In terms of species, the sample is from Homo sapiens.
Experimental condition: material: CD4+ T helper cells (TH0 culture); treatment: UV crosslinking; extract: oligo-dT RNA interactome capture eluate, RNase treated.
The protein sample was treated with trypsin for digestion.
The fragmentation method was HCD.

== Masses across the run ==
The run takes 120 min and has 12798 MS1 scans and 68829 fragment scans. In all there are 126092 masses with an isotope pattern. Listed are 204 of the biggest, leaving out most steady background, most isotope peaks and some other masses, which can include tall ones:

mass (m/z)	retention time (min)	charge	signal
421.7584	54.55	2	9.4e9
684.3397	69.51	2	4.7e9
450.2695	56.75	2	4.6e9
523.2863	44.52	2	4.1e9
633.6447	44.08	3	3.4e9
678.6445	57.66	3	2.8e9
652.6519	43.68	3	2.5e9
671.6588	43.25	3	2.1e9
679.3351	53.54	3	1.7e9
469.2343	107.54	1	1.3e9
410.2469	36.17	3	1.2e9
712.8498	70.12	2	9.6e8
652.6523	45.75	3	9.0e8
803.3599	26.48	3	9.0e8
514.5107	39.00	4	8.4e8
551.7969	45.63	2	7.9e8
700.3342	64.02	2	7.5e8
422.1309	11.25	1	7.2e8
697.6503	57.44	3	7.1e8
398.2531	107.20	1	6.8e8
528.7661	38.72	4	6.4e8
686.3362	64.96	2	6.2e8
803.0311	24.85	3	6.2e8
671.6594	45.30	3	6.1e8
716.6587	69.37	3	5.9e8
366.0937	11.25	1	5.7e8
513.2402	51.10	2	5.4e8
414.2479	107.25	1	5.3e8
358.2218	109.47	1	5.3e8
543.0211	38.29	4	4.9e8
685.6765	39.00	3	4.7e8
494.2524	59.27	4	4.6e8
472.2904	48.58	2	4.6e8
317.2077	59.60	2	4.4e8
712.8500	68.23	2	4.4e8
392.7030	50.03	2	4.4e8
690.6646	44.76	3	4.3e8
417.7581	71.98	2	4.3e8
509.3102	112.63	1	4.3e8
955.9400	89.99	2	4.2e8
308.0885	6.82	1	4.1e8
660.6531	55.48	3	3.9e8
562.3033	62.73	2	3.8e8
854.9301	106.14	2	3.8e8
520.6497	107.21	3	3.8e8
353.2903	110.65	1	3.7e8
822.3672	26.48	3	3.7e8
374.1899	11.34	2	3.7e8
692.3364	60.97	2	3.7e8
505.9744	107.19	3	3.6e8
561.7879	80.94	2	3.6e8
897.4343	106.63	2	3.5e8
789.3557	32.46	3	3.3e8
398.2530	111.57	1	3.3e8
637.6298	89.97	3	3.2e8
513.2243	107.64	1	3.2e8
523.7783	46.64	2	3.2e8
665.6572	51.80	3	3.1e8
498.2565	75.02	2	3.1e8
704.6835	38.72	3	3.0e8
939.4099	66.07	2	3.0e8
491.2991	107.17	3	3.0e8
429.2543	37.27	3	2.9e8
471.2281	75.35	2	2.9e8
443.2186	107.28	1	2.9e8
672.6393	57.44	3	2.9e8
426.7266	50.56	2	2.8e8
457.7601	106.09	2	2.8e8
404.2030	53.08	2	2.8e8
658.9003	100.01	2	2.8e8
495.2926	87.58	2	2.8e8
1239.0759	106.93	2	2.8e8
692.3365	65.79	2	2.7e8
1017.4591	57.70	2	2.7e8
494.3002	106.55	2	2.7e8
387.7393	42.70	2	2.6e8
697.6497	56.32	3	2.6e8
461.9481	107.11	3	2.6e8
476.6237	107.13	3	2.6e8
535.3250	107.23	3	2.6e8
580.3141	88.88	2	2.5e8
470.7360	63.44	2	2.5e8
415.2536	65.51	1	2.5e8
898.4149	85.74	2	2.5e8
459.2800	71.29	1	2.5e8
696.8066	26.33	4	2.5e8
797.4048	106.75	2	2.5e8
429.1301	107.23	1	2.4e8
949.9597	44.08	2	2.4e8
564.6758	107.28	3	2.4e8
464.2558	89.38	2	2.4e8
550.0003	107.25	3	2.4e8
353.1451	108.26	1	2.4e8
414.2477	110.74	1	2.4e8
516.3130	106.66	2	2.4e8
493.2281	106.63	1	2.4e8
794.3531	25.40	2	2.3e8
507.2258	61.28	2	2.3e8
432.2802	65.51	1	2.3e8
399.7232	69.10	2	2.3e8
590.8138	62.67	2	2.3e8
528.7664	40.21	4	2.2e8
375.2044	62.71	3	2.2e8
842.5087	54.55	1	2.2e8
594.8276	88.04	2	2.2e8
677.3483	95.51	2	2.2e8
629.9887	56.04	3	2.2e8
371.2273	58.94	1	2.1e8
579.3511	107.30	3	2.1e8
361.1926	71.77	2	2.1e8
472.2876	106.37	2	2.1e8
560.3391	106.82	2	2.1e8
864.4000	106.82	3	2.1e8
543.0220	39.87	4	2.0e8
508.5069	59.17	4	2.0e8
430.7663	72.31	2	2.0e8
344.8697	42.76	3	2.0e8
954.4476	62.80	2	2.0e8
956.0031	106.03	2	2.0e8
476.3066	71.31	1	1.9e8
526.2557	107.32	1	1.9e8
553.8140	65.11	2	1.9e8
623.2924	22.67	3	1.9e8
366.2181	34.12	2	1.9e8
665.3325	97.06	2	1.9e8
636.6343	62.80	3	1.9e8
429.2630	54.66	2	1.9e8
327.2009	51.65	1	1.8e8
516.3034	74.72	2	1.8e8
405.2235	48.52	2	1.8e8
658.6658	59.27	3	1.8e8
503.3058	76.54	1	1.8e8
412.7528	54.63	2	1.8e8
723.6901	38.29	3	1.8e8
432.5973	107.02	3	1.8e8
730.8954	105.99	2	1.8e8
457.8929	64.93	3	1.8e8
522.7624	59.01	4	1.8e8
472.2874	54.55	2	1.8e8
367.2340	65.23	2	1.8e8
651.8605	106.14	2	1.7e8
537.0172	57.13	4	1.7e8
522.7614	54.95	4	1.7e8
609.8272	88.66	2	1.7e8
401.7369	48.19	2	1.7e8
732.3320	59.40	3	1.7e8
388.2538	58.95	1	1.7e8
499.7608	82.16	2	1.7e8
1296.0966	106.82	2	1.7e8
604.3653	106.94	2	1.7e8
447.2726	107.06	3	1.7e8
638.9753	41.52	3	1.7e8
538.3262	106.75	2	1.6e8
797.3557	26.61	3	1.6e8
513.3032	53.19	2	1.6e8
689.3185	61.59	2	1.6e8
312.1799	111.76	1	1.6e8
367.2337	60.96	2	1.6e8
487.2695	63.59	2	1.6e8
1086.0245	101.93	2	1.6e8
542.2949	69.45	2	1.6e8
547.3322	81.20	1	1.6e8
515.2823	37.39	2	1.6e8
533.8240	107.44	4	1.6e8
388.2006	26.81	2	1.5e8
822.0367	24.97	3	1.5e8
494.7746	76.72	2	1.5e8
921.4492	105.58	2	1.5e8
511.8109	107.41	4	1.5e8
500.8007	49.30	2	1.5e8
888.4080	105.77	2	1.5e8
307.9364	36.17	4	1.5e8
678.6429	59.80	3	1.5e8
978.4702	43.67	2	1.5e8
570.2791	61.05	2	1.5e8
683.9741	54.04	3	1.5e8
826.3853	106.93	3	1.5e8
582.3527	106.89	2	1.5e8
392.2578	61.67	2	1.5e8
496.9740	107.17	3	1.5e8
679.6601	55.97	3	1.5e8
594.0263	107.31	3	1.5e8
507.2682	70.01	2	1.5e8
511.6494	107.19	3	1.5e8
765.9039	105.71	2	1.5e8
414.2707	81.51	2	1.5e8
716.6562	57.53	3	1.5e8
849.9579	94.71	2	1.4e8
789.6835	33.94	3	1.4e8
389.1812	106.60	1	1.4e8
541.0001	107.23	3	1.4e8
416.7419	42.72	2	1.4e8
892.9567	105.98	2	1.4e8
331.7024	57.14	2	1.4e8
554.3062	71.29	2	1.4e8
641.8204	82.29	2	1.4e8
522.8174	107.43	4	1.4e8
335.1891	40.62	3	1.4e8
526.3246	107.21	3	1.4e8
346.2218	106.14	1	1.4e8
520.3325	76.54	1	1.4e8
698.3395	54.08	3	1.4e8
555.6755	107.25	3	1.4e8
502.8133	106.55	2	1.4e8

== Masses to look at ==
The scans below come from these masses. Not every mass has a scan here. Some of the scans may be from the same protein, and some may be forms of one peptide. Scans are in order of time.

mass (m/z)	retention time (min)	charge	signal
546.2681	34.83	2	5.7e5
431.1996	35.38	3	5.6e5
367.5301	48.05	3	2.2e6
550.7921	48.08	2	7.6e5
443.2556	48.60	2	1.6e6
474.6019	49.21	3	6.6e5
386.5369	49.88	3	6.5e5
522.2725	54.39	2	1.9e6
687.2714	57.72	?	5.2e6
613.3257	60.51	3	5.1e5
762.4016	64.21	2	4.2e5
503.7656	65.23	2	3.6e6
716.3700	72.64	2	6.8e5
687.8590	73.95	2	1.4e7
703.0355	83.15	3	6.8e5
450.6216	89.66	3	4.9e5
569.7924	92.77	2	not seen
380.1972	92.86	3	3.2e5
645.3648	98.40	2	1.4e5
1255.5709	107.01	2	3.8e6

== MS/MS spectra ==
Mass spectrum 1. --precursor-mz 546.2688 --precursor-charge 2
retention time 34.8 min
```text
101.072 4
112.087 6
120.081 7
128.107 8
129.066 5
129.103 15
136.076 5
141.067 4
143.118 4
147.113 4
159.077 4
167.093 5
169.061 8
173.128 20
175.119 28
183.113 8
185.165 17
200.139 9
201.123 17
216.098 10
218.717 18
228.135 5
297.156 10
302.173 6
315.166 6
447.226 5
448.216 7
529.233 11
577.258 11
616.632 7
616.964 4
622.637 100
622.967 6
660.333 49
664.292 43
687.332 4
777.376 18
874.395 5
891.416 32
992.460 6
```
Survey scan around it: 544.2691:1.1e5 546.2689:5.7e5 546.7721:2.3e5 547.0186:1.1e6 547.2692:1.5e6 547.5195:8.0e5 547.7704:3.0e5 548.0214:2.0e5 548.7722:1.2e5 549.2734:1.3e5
Fragment ions:
175.119 y_1 +R
448.216 y_3 +D(cam)T
577.258 y_4 +E
664.292 y_5 +S
777.376 y_6 +L
891.416 y_7 +N
992.460 y_8 +T
201.123 b_2 +VT
315.166 b_3 +N
874.395 y_7-NH3
183.113 b_2-H2O
297.156 b_3-H2O
173.128 a_2
112.087 Imm-R-NH3
First choice: VTNLSED(cam)TR
Confidence: 70%
Could also be: VTNLSE(cam)DTR, 5%
From: Eukaryotic translation initiation factor 3 subunit G (EIF3G, O75821), if the peptide is right

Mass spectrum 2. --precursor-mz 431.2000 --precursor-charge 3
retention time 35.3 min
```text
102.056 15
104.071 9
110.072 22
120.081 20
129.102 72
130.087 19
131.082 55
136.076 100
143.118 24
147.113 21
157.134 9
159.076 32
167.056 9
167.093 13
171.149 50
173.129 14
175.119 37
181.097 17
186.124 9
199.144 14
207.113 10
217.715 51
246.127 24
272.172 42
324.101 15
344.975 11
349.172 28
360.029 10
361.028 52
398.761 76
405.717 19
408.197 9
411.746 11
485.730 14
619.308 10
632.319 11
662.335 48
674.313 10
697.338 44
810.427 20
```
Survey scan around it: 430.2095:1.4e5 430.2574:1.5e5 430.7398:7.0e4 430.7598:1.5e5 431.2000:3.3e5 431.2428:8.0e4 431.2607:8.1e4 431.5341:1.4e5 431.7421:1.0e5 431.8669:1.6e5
Fragment ions:
175.119 y_1 +R
272.172 y_2 +P
697.338 y_6
349.172 y_6²⁺
810.427 y_7 +L
405.717 y_7²⁺
485.730 y_8²⁺ +C(cam)
159.076 b_2 +SA
131.082 a_2
110.072 Imm-H
136.076 Imm-Y
First choice: SAYC(cam)LGSSH(cam)PR
Confidence: 70%
Could also be: none
From: FAST kinase domain-containing protein 2, mitochondrial (FASTKD2, Q9NYY8), if the peptide is right

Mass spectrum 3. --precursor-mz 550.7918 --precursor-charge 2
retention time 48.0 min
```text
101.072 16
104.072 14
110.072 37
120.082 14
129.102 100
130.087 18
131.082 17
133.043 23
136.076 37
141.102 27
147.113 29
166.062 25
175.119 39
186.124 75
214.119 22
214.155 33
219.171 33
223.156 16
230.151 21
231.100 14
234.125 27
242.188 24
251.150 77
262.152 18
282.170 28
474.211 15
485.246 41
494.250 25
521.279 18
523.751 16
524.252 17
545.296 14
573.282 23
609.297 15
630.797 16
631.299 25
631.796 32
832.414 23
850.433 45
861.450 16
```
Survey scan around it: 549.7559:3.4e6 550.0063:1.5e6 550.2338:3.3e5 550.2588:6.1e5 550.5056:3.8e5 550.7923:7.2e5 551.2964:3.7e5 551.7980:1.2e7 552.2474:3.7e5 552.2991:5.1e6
Fragment ions:
147.113 y_1 +K
521.279 y_4 +TC(cam)L
850.433 y_7 +TLD
494.250 y_8²⁺ +H
251.150 b_2 +LH
129.102 y_1-H2O
130.087 y_1-NH3
242.188 y_2-H2O
485.246 y_8-H2O²⁺
223.156 a_2
110.072 Imm-H
133.043 Imm-C(cam)
First choice: LHTLDTC(cam)LK
Confidence: 99%
Could also be: none
From: FAST kinase domain-containing protein 2, mitochondrial (FASTKD2, Q9NYY8)

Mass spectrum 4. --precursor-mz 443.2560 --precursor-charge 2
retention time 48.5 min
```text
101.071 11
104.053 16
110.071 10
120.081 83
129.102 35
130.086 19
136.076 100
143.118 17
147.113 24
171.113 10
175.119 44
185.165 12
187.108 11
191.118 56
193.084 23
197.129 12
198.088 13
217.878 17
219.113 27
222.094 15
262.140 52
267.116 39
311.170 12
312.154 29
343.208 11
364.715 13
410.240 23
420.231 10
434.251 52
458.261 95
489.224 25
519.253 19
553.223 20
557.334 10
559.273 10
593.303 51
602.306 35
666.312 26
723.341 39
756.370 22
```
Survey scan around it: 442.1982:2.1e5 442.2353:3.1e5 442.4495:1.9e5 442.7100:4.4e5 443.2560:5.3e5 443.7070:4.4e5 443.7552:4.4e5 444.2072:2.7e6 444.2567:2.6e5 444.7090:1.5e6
Fragment ions:
147.113 y_1 +K
262.140 y_2 +D
458.261 y_4 +PV
557.334 y_5 +V
129.102 y_1-H2O
130.086 y_1-NH3
198.088 b_2-H2O
311.170 b_3-H2O
312.154 b_3-NH3
410.240 b_4-H2O
101.071 a_1
434.251 parent-H2O²⁺
First choice: QSLVPVDK
Confidence: 99%
Could also be: none
From: FAST kinase domain-containing protein 2, mitochondrial (FASTKD2, Q9NYY8)

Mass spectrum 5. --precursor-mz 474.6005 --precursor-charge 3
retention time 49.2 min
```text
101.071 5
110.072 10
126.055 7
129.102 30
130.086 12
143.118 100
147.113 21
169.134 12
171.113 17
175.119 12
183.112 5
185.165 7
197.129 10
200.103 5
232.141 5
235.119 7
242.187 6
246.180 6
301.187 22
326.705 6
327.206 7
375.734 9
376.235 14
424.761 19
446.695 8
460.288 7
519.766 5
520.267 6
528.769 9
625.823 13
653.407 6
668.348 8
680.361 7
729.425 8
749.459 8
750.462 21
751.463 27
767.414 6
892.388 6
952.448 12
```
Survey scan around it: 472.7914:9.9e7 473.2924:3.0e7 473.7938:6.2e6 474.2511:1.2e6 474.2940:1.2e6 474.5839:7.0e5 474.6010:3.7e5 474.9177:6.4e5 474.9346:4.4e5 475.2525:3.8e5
Fragment ions:
147.113 y_1 +K
668.348 y_6
767.414 y_7 +V
129.102 y_1-H2O
130.086 y_1-NH3
101.071 a_1
110.072 Imm-H
First choice: QTAQLIVGH(cam)VGNK
Confidence: 35%
Could also be: none
From: Constitutive coactivator of PPAR-gamma-like protein 2 (FAM120C, Q9NX05), if the peptide is right

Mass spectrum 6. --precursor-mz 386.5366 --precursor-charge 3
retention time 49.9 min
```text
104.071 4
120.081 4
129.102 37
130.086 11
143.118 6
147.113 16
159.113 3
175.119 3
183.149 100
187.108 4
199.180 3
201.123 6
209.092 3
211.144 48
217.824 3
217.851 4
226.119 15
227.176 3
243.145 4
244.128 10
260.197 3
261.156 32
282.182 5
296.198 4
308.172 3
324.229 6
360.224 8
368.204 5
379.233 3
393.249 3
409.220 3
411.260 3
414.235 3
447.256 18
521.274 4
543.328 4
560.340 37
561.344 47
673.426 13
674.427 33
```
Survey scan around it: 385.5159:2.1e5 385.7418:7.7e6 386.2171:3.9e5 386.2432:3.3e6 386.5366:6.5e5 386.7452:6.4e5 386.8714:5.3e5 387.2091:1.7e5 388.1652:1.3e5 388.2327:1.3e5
Fragment ions:
147.113 y_1 +K
260.197 y_2 +L
521.274 y_4 +TC(cam)
308.172 b_2 +(cam)-LH
409.220 b_3 +T
129.102 y_1-H2O
130.086 y_1-NH3
143.118 a_1
First choice: (cam)-LHTLDTC(cam)LK
Confidence: 25%
Could also be: LH(cam)TLDTC(cam)LK, 15%
From: FAST kinase domain-containing protein 2, mitochondrial (FASTKD2, Q9NYY8), if the peptide is right

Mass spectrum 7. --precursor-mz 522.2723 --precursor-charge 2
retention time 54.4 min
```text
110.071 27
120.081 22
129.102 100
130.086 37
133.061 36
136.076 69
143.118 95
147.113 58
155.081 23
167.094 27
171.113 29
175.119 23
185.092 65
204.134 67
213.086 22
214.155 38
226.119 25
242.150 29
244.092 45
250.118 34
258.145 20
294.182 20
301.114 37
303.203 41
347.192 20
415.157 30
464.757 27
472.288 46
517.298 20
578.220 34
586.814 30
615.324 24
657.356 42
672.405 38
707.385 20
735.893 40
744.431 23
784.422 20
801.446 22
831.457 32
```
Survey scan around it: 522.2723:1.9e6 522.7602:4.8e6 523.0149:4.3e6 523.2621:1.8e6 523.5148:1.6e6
Fragment ions:
147.113 y_1 +K
204.134 y_2 +G
303.203 y_3 +V
517.298 y_5 +DV
744.431 y_7 +NL
831.457 y_8 +S
464.757 y_9²⁺ +P
213.086 b_2 +DP
129.102 y_1-H2O
130.086 y_1-NH3
185.092 a_2
First choice: DPSNLDVVGK
Confidence: 99%
Could also be: none
From: Constitutive coactivator of PPAR-gamma-like protein 2 (FAM120C, Q9NX05)

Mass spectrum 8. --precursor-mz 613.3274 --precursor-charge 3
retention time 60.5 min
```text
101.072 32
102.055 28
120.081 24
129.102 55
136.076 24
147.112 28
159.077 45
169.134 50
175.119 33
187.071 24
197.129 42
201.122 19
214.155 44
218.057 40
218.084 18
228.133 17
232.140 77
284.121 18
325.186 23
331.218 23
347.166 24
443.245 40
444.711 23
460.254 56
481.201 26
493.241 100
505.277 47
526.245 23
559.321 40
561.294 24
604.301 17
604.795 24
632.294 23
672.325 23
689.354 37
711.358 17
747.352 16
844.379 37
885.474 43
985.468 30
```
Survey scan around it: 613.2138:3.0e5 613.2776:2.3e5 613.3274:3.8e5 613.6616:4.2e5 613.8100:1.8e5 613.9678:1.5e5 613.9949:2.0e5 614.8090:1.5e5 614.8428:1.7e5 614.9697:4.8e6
Fragment ions:
147.112 y_1 +K
561.294 y_5
689.354 y_6 +Q
885.474 y_8 +PV
443.245 y_8²⁺
711.358 b_6
129.102 y_1-H2O
672.325 y_6-NH3
159.077 a_1
101.072 Imm-Q
102.055 Imm-E
First choice: E(cam)KLPGELEPVQATQNK
Confidence: 20%
Could also be: (cam)-EKLPGELEPVQATQNK, 15%; EKLPGE(cam)LEPVQATQNK, 5%
From: Eukaryotic translation initiation factor 3 subunit G (EIF3G, O75821), if the peptide is right

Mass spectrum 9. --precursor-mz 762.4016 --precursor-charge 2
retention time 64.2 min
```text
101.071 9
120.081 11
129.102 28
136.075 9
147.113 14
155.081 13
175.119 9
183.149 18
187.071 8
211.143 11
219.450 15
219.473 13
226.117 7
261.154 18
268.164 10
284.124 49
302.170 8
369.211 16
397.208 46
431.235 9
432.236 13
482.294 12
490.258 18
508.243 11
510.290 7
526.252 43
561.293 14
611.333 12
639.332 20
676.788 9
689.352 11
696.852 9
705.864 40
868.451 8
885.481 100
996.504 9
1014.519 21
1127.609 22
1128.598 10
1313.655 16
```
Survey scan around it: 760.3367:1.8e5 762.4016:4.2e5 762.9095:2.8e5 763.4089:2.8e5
Fragment ions:
147.113 y_1 +K
261.154 y_2 +N
490.258 y_4 +TQ
561.293 y_5 +A
689.352 y_6 +Q
885.481 y_8 +PV
1014.519 y_9 +E
1127.609 y_10 +L
1313.655 y_12 +GE
705.864 y_13²⁺ +P
211.143 b_2 +LP
268.164 b_3 +G
397.208 b_4 +E
510.290 b_5 +L
639.332 b_6 +E
129.102 y_1-H2O
868.451 y_8-NH3
996.504 y_9-H2O
696.852 y_13-H2O²⁺
183.149 a_2
369.211 a_4
482.294 a_5
611.333 a_6
155.081 internal PG
187.071 internal GE
284.124 internal PGE
526.252 internal PGELE
101.071 Imm-Q
First choice: LPGELEPVQATQNK
Confidence: 90%
Could also be: none
From: Eukaryotic translation initiation factor 3 subunit G (EIF3G, O75821)

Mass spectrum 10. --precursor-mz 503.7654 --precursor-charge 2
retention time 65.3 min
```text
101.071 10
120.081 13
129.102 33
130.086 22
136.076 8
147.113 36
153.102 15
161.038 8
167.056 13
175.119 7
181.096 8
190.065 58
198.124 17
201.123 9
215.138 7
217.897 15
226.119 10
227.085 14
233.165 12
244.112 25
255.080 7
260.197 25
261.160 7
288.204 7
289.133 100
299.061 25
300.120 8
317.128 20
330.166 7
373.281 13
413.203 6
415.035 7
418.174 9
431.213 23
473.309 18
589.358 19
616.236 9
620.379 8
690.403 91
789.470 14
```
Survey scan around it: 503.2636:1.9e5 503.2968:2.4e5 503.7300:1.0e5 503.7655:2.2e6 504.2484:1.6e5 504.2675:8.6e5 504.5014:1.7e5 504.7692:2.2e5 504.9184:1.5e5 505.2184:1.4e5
Fragment ions:
147.113 y_1 +K
260.197 y_2 +L
373.281 y_3 +L
589.358 y_5 +SE
690.403 y_6 +T
789.470 y_7 +V
317.128 b_2 +(cam)-C(cam)V
418.174 b_3 +T
129.102 y_1-H2O
130.086 y_1-NH3
616.236 b_5-H2O
190.065 a_1
289.133 a_2
201.123 internal VT
330.166 internal SEL
431.213 internal TSEL
First choice: (cam)-C(cam)VTSELLK
Confidence: 75%
Could also be: none
From: Eukaryotic translation initiation factor 3 subunit G (EIF3G, O75821), if the peptide is right

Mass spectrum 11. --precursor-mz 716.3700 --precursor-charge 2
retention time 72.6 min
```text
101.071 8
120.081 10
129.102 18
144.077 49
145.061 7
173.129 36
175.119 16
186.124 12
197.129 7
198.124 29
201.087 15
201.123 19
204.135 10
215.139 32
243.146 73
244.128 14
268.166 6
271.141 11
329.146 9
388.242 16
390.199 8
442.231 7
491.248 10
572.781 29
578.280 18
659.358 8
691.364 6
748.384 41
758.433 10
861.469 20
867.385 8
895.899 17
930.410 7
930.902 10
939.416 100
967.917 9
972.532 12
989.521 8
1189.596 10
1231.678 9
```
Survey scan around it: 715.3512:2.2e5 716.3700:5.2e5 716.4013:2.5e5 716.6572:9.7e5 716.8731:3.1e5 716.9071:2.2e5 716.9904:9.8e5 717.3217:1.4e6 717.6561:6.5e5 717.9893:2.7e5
Fragment ions:
390.199 y_3 +GE(cam)K
491.248 y_4 +T
578.280 y_5 +S
691.364 y_6 +L
748.384 y_7 +G
861.469 y_8 +L
989.521 y_9 +Q
129.102 y_1-H2O
215.139 a_2
329.146 internal AEQ
442.231 internal LAEQ
101.071 Imm-Q
First choice: ELAEQLGLSTGE(cam)K
Confidence: 60%
Could also be: ELAEQLGLSTGEK(cam), 10%
From: Eukaryotic translation initiation factor 3 subunit G (EIF3G, O75821), if the peptide is right

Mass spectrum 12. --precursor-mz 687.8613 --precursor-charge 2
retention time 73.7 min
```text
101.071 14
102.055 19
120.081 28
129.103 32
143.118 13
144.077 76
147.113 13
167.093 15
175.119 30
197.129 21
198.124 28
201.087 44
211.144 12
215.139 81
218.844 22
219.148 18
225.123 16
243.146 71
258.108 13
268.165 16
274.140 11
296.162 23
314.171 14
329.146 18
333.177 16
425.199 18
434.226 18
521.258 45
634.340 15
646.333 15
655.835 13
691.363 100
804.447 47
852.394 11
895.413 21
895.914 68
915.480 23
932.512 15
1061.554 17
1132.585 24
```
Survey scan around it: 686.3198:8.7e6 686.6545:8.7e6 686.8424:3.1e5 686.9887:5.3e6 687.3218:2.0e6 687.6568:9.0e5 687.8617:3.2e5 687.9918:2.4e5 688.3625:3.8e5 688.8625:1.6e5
Fragment ions:
147.113 y_1 +K
333.177 y_3 +GE
434.226 y_4 +T
521.258 y_5 +S
634.340 y_6 +L
691.363 y_7 +G
804.447 y_8 +L
932.512 y_9 +Q
1061.554 y_10 +E
1132.585 y_11 +A
314.171 b_3 +ELA
129.103 y_1-H2O
915.480 y_9-NH3
225.123 b_2-H2O
296.162 b_3-H2O
425.199 b_4-H2O
102.055 a_1
215.139 a_2
201.087 internal AE
258.108 internal EQ
329.146 internal AEQ
101.071 Imm-Q
First choice: ELAEQLGLSTGEK
Confidence: 99%
Could also be: none
From: Eukaryotic translation initiation factor 3 subunit G (EIF3G, O75821)

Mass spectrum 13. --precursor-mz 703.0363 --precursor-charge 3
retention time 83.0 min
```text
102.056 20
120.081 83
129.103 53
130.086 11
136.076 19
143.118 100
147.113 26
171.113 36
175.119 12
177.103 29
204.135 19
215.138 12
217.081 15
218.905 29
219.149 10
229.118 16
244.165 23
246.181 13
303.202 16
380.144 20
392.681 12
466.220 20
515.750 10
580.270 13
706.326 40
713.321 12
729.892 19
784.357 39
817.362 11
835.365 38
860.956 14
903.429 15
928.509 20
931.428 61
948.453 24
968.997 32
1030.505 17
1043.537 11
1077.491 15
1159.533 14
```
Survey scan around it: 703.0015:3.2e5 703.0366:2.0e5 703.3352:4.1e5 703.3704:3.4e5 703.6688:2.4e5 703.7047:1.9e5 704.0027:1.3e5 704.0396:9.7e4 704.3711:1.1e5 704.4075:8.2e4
Against scan 7, this peptide measures about 1063.56 Da heavier. The peaks in common include scan 7's y_1, y_2 and y_3.
Fragment ions:
147.113 y_1 +K
204.135 y_2 +G
303.202 y_3 +V
928.509 y_9
1043.537 y_10 +D
729.892 y_14²⁺
860.956 y_16²⁺ +YV
968.997 y_18²⁺ +SE
171.113 b_2 +AV
129.103 y_1-H2O
130.086 y_1-NH3
143.118 a_2
380.144 internal SEY
102.056 Imm-E
136.076 Imm-Y
First choice: AVSEYVSSIKDPSNLDVVGK
Confidence: 90%
Could also be: none
From: Constitutive coactivator of PPAR-gamma-like protein 2 (FAM120C, Q9NX05)

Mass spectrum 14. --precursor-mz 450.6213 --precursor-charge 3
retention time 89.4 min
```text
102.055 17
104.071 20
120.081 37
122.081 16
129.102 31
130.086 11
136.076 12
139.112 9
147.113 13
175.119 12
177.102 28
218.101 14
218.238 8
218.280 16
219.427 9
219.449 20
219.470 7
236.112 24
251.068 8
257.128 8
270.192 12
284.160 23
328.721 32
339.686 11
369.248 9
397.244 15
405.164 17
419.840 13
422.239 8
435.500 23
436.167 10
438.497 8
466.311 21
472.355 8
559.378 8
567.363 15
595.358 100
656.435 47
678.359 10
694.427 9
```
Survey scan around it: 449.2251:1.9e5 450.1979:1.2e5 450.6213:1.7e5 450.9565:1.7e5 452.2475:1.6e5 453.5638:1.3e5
Fragment ions:
147.113 y_1 +K
472.355 y_4 +VIL
559.378 y_5 +S
656.435 y_6 +P
328.721 y_6²⁺
270.192 b_2 +RL
466.311 b_4 +PV
595.358 b_5 +E
694.427 b_6 +V
129.102 y_1-H2O
130.086 y_1-NH3
369.248 y_7-H2O²⁺
175.119 b_3-H2O²⁺
567.363 a_5
284.160 internal VPS
397.244 internal PSVI
102.055 Imm-E
First choice: RLPVEVPSVILK
Confidence: 99%
Could also be: none
From: Constitutive coactivator of PPAR-gamma-like protein 2 (FAM120C, Q9NX05)

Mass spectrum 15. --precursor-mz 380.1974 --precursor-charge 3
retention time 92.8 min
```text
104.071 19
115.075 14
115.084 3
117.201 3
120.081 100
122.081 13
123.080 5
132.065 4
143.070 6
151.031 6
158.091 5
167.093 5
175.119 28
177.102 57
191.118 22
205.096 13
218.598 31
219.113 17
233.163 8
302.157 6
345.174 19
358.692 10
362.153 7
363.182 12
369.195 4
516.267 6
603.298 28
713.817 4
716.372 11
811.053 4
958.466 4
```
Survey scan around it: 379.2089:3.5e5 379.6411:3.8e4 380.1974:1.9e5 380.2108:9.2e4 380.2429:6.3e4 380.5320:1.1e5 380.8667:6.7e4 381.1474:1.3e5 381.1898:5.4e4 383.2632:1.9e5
Fragment ions:
175.119 y_1 +R
369.195 y_2 +H(cam)
516.267 y_3 +F
603.298 y_4 +S
302.157 y_4²⁺
716.372 y_5 +I
358.692 y_5²⁺
205.096 b_2 +GF
158.091 y_1-NH3
177.102 a_2
191.118 internal FA-CO
219.113 internal FA
120.081 Imm-F
First choice: GFAFISFH(cam)R
Confidence: 90%
Could also be: none
From: Eukaryotic translation initiation factor 3 subunit G (EIF3G, O75821)

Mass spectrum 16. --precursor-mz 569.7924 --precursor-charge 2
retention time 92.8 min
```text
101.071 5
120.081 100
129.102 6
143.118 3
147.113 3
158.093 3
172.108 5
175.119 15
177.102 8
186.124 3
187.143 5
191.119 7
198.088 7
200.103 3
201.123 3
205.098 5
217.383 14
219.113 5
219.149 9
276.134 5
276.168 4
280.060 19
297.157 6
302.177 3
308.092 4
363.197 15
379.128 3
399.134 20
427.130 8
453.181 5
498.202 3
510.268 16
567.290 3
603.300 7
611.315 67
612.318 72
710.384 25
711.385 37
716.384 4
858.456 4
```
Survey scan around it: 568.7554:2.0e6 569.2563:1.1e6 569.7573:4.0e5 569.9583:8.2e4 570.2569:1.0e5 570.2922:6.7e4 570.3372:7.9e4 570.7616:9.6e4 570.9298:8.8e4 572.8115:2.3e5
Same neutral mass as scan 15, at another charge and at about the same time. Recurring here: that scan's b_2, y_1, y_4 and y_5.
Fragment ions:
175.119 y_1 +R
603.300 y_4 +SFH(cam)
716.384 y_5 +I
205.098 b_2 +GF
276.134 b_3 +A
158.093 y_1-NH3
177.102 a_2
120.081 Imm-F
First choice: GFAFISFH(cam)R
Confidence: 70%
Could also be: none
From: Eukaryotic translation initiation factor 3 subunit G (EIF3G, O75821), if the peptide is right

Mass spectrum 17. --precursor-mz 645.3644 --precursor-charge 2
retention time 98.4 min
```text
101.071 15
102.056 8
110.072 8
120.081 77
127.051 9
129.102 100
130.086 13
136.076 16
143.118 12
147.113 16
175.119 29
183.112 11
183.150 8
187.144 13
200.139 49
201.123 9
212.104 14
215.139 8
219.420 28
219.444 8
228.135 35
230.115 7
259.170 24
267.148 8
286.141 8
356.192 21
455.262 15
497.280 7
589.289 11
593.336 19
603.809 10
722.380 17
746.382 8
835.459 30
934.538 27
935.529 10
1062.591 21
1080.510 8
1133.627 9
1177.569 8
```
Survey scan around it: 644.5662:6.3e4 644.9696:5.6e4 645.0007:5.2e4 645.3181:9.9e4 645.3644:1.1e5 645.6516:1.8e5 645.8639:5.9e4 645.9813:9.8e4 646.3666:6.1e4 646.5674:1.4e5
Fragment ions:
175.119 y_1 +R
593.336 y_5
722.380 y_6 +E
835.459 y_7 +L
934.538 y_8 +V
1062.591 y_9 +Q
1133.627 y_10 +A
228.135 b_2 +(cam)-VA
356.192 b_3 +Q
455.262 b_4 +V
129.102 a_1
200.139 a_2
187.144 internal IT-CO
215.139 internal IT
101.071 Imm-Q
102.056 Imm-E
120.081 Imm-F
First choice: (cam)-VAQVLEGFITR
Confidence: 85%
Could also be: none
From: DNA-directed RNA polymerase, mitochondrial (POLRMT, O00411)

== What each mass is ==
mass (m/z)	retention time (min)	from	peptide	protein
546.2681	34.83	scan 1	VTNLSED(cam)TR (uncertain)	EIF3G, if the peptide is right
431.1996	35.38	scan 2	SAYC(cam)LGSSH(cam)PR (uncertain)	FASTKD2, if the peptide is right
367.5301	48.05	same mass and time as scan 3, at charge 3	LHTLDTC(cam)LK	FASTKD2
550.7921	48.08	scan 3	LHTLDTC(cam)LK	FASTKD2
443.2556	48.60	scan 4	QSLVPVDK	FASTKD2
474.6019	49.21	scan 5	QTAQLIVGH(cam)VGNK (only a guess)	FAM120C, if the peptide is right
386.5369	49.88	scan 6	(cam)-LHTLDTC(cam)LK (only a guess)	FASTKD2, if the peptide is right
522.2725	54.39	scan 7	DPSNLDVVGK	FAM120C
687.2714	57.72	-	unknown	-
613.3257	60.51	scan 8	E(cam)KLPGELEPVQATQNK (only a guess)	EIF3G, if the peptide is right
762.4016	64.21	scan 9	LPGELEPVQATQNK	EIF3G
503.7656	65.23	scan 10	(cam)-C(cam)VTSELLK (uncertain)	EIF3G, if the peptide is right
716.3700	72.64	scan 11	ELAEQLGLSTGE(cam)K (uncertain)	EIF3G, if the peptide is right
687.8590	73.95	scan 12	ELAEQLGLSTGEK	EIF3G
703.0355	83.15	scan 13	AVSEYVSSIKDPSNLDVVGK	FAM120C
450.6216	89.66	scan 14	RLPVEVPSVILK	FAM120C
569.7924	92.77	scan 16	GFAFISFH(cam)R (uncertain)	EIF3G, if the peptide is right
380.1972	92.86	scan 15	GFAFISFH(cam)R	EIF3G
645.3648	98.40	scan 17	(cam)-VAQVLEGFITR	POLRMT
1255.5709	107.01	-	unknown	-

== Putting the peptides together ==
- Scans 3 and 4: 2 peptides of FAST kinase domain-containing protein 2, mitochondrial (FASTKD2, Q9NYY8). These scans cover residues 118-125 and 540-548 of its 710 residues. Scans 2 and 6 may belong here too.
- Scans 7, 13 and 14: 3 peptides of Constitutive coactivator of PPAR-gamma-like protein 2 (FAM120C, Q9NX05). These scans cover residues 360-379 and 683-694 of its 1096 residues. Scan 5 may belong here too.
- Scans 9, 12 and 15: 3 peptides of Eukaryotic translation initiation factor 3 subunit G (EIF3G, O75821). These scans cover residues 181-193, 196-209 and 281-289 of its 320 residues. Scans 1, 8, 10, 11 and 16 may belong here too.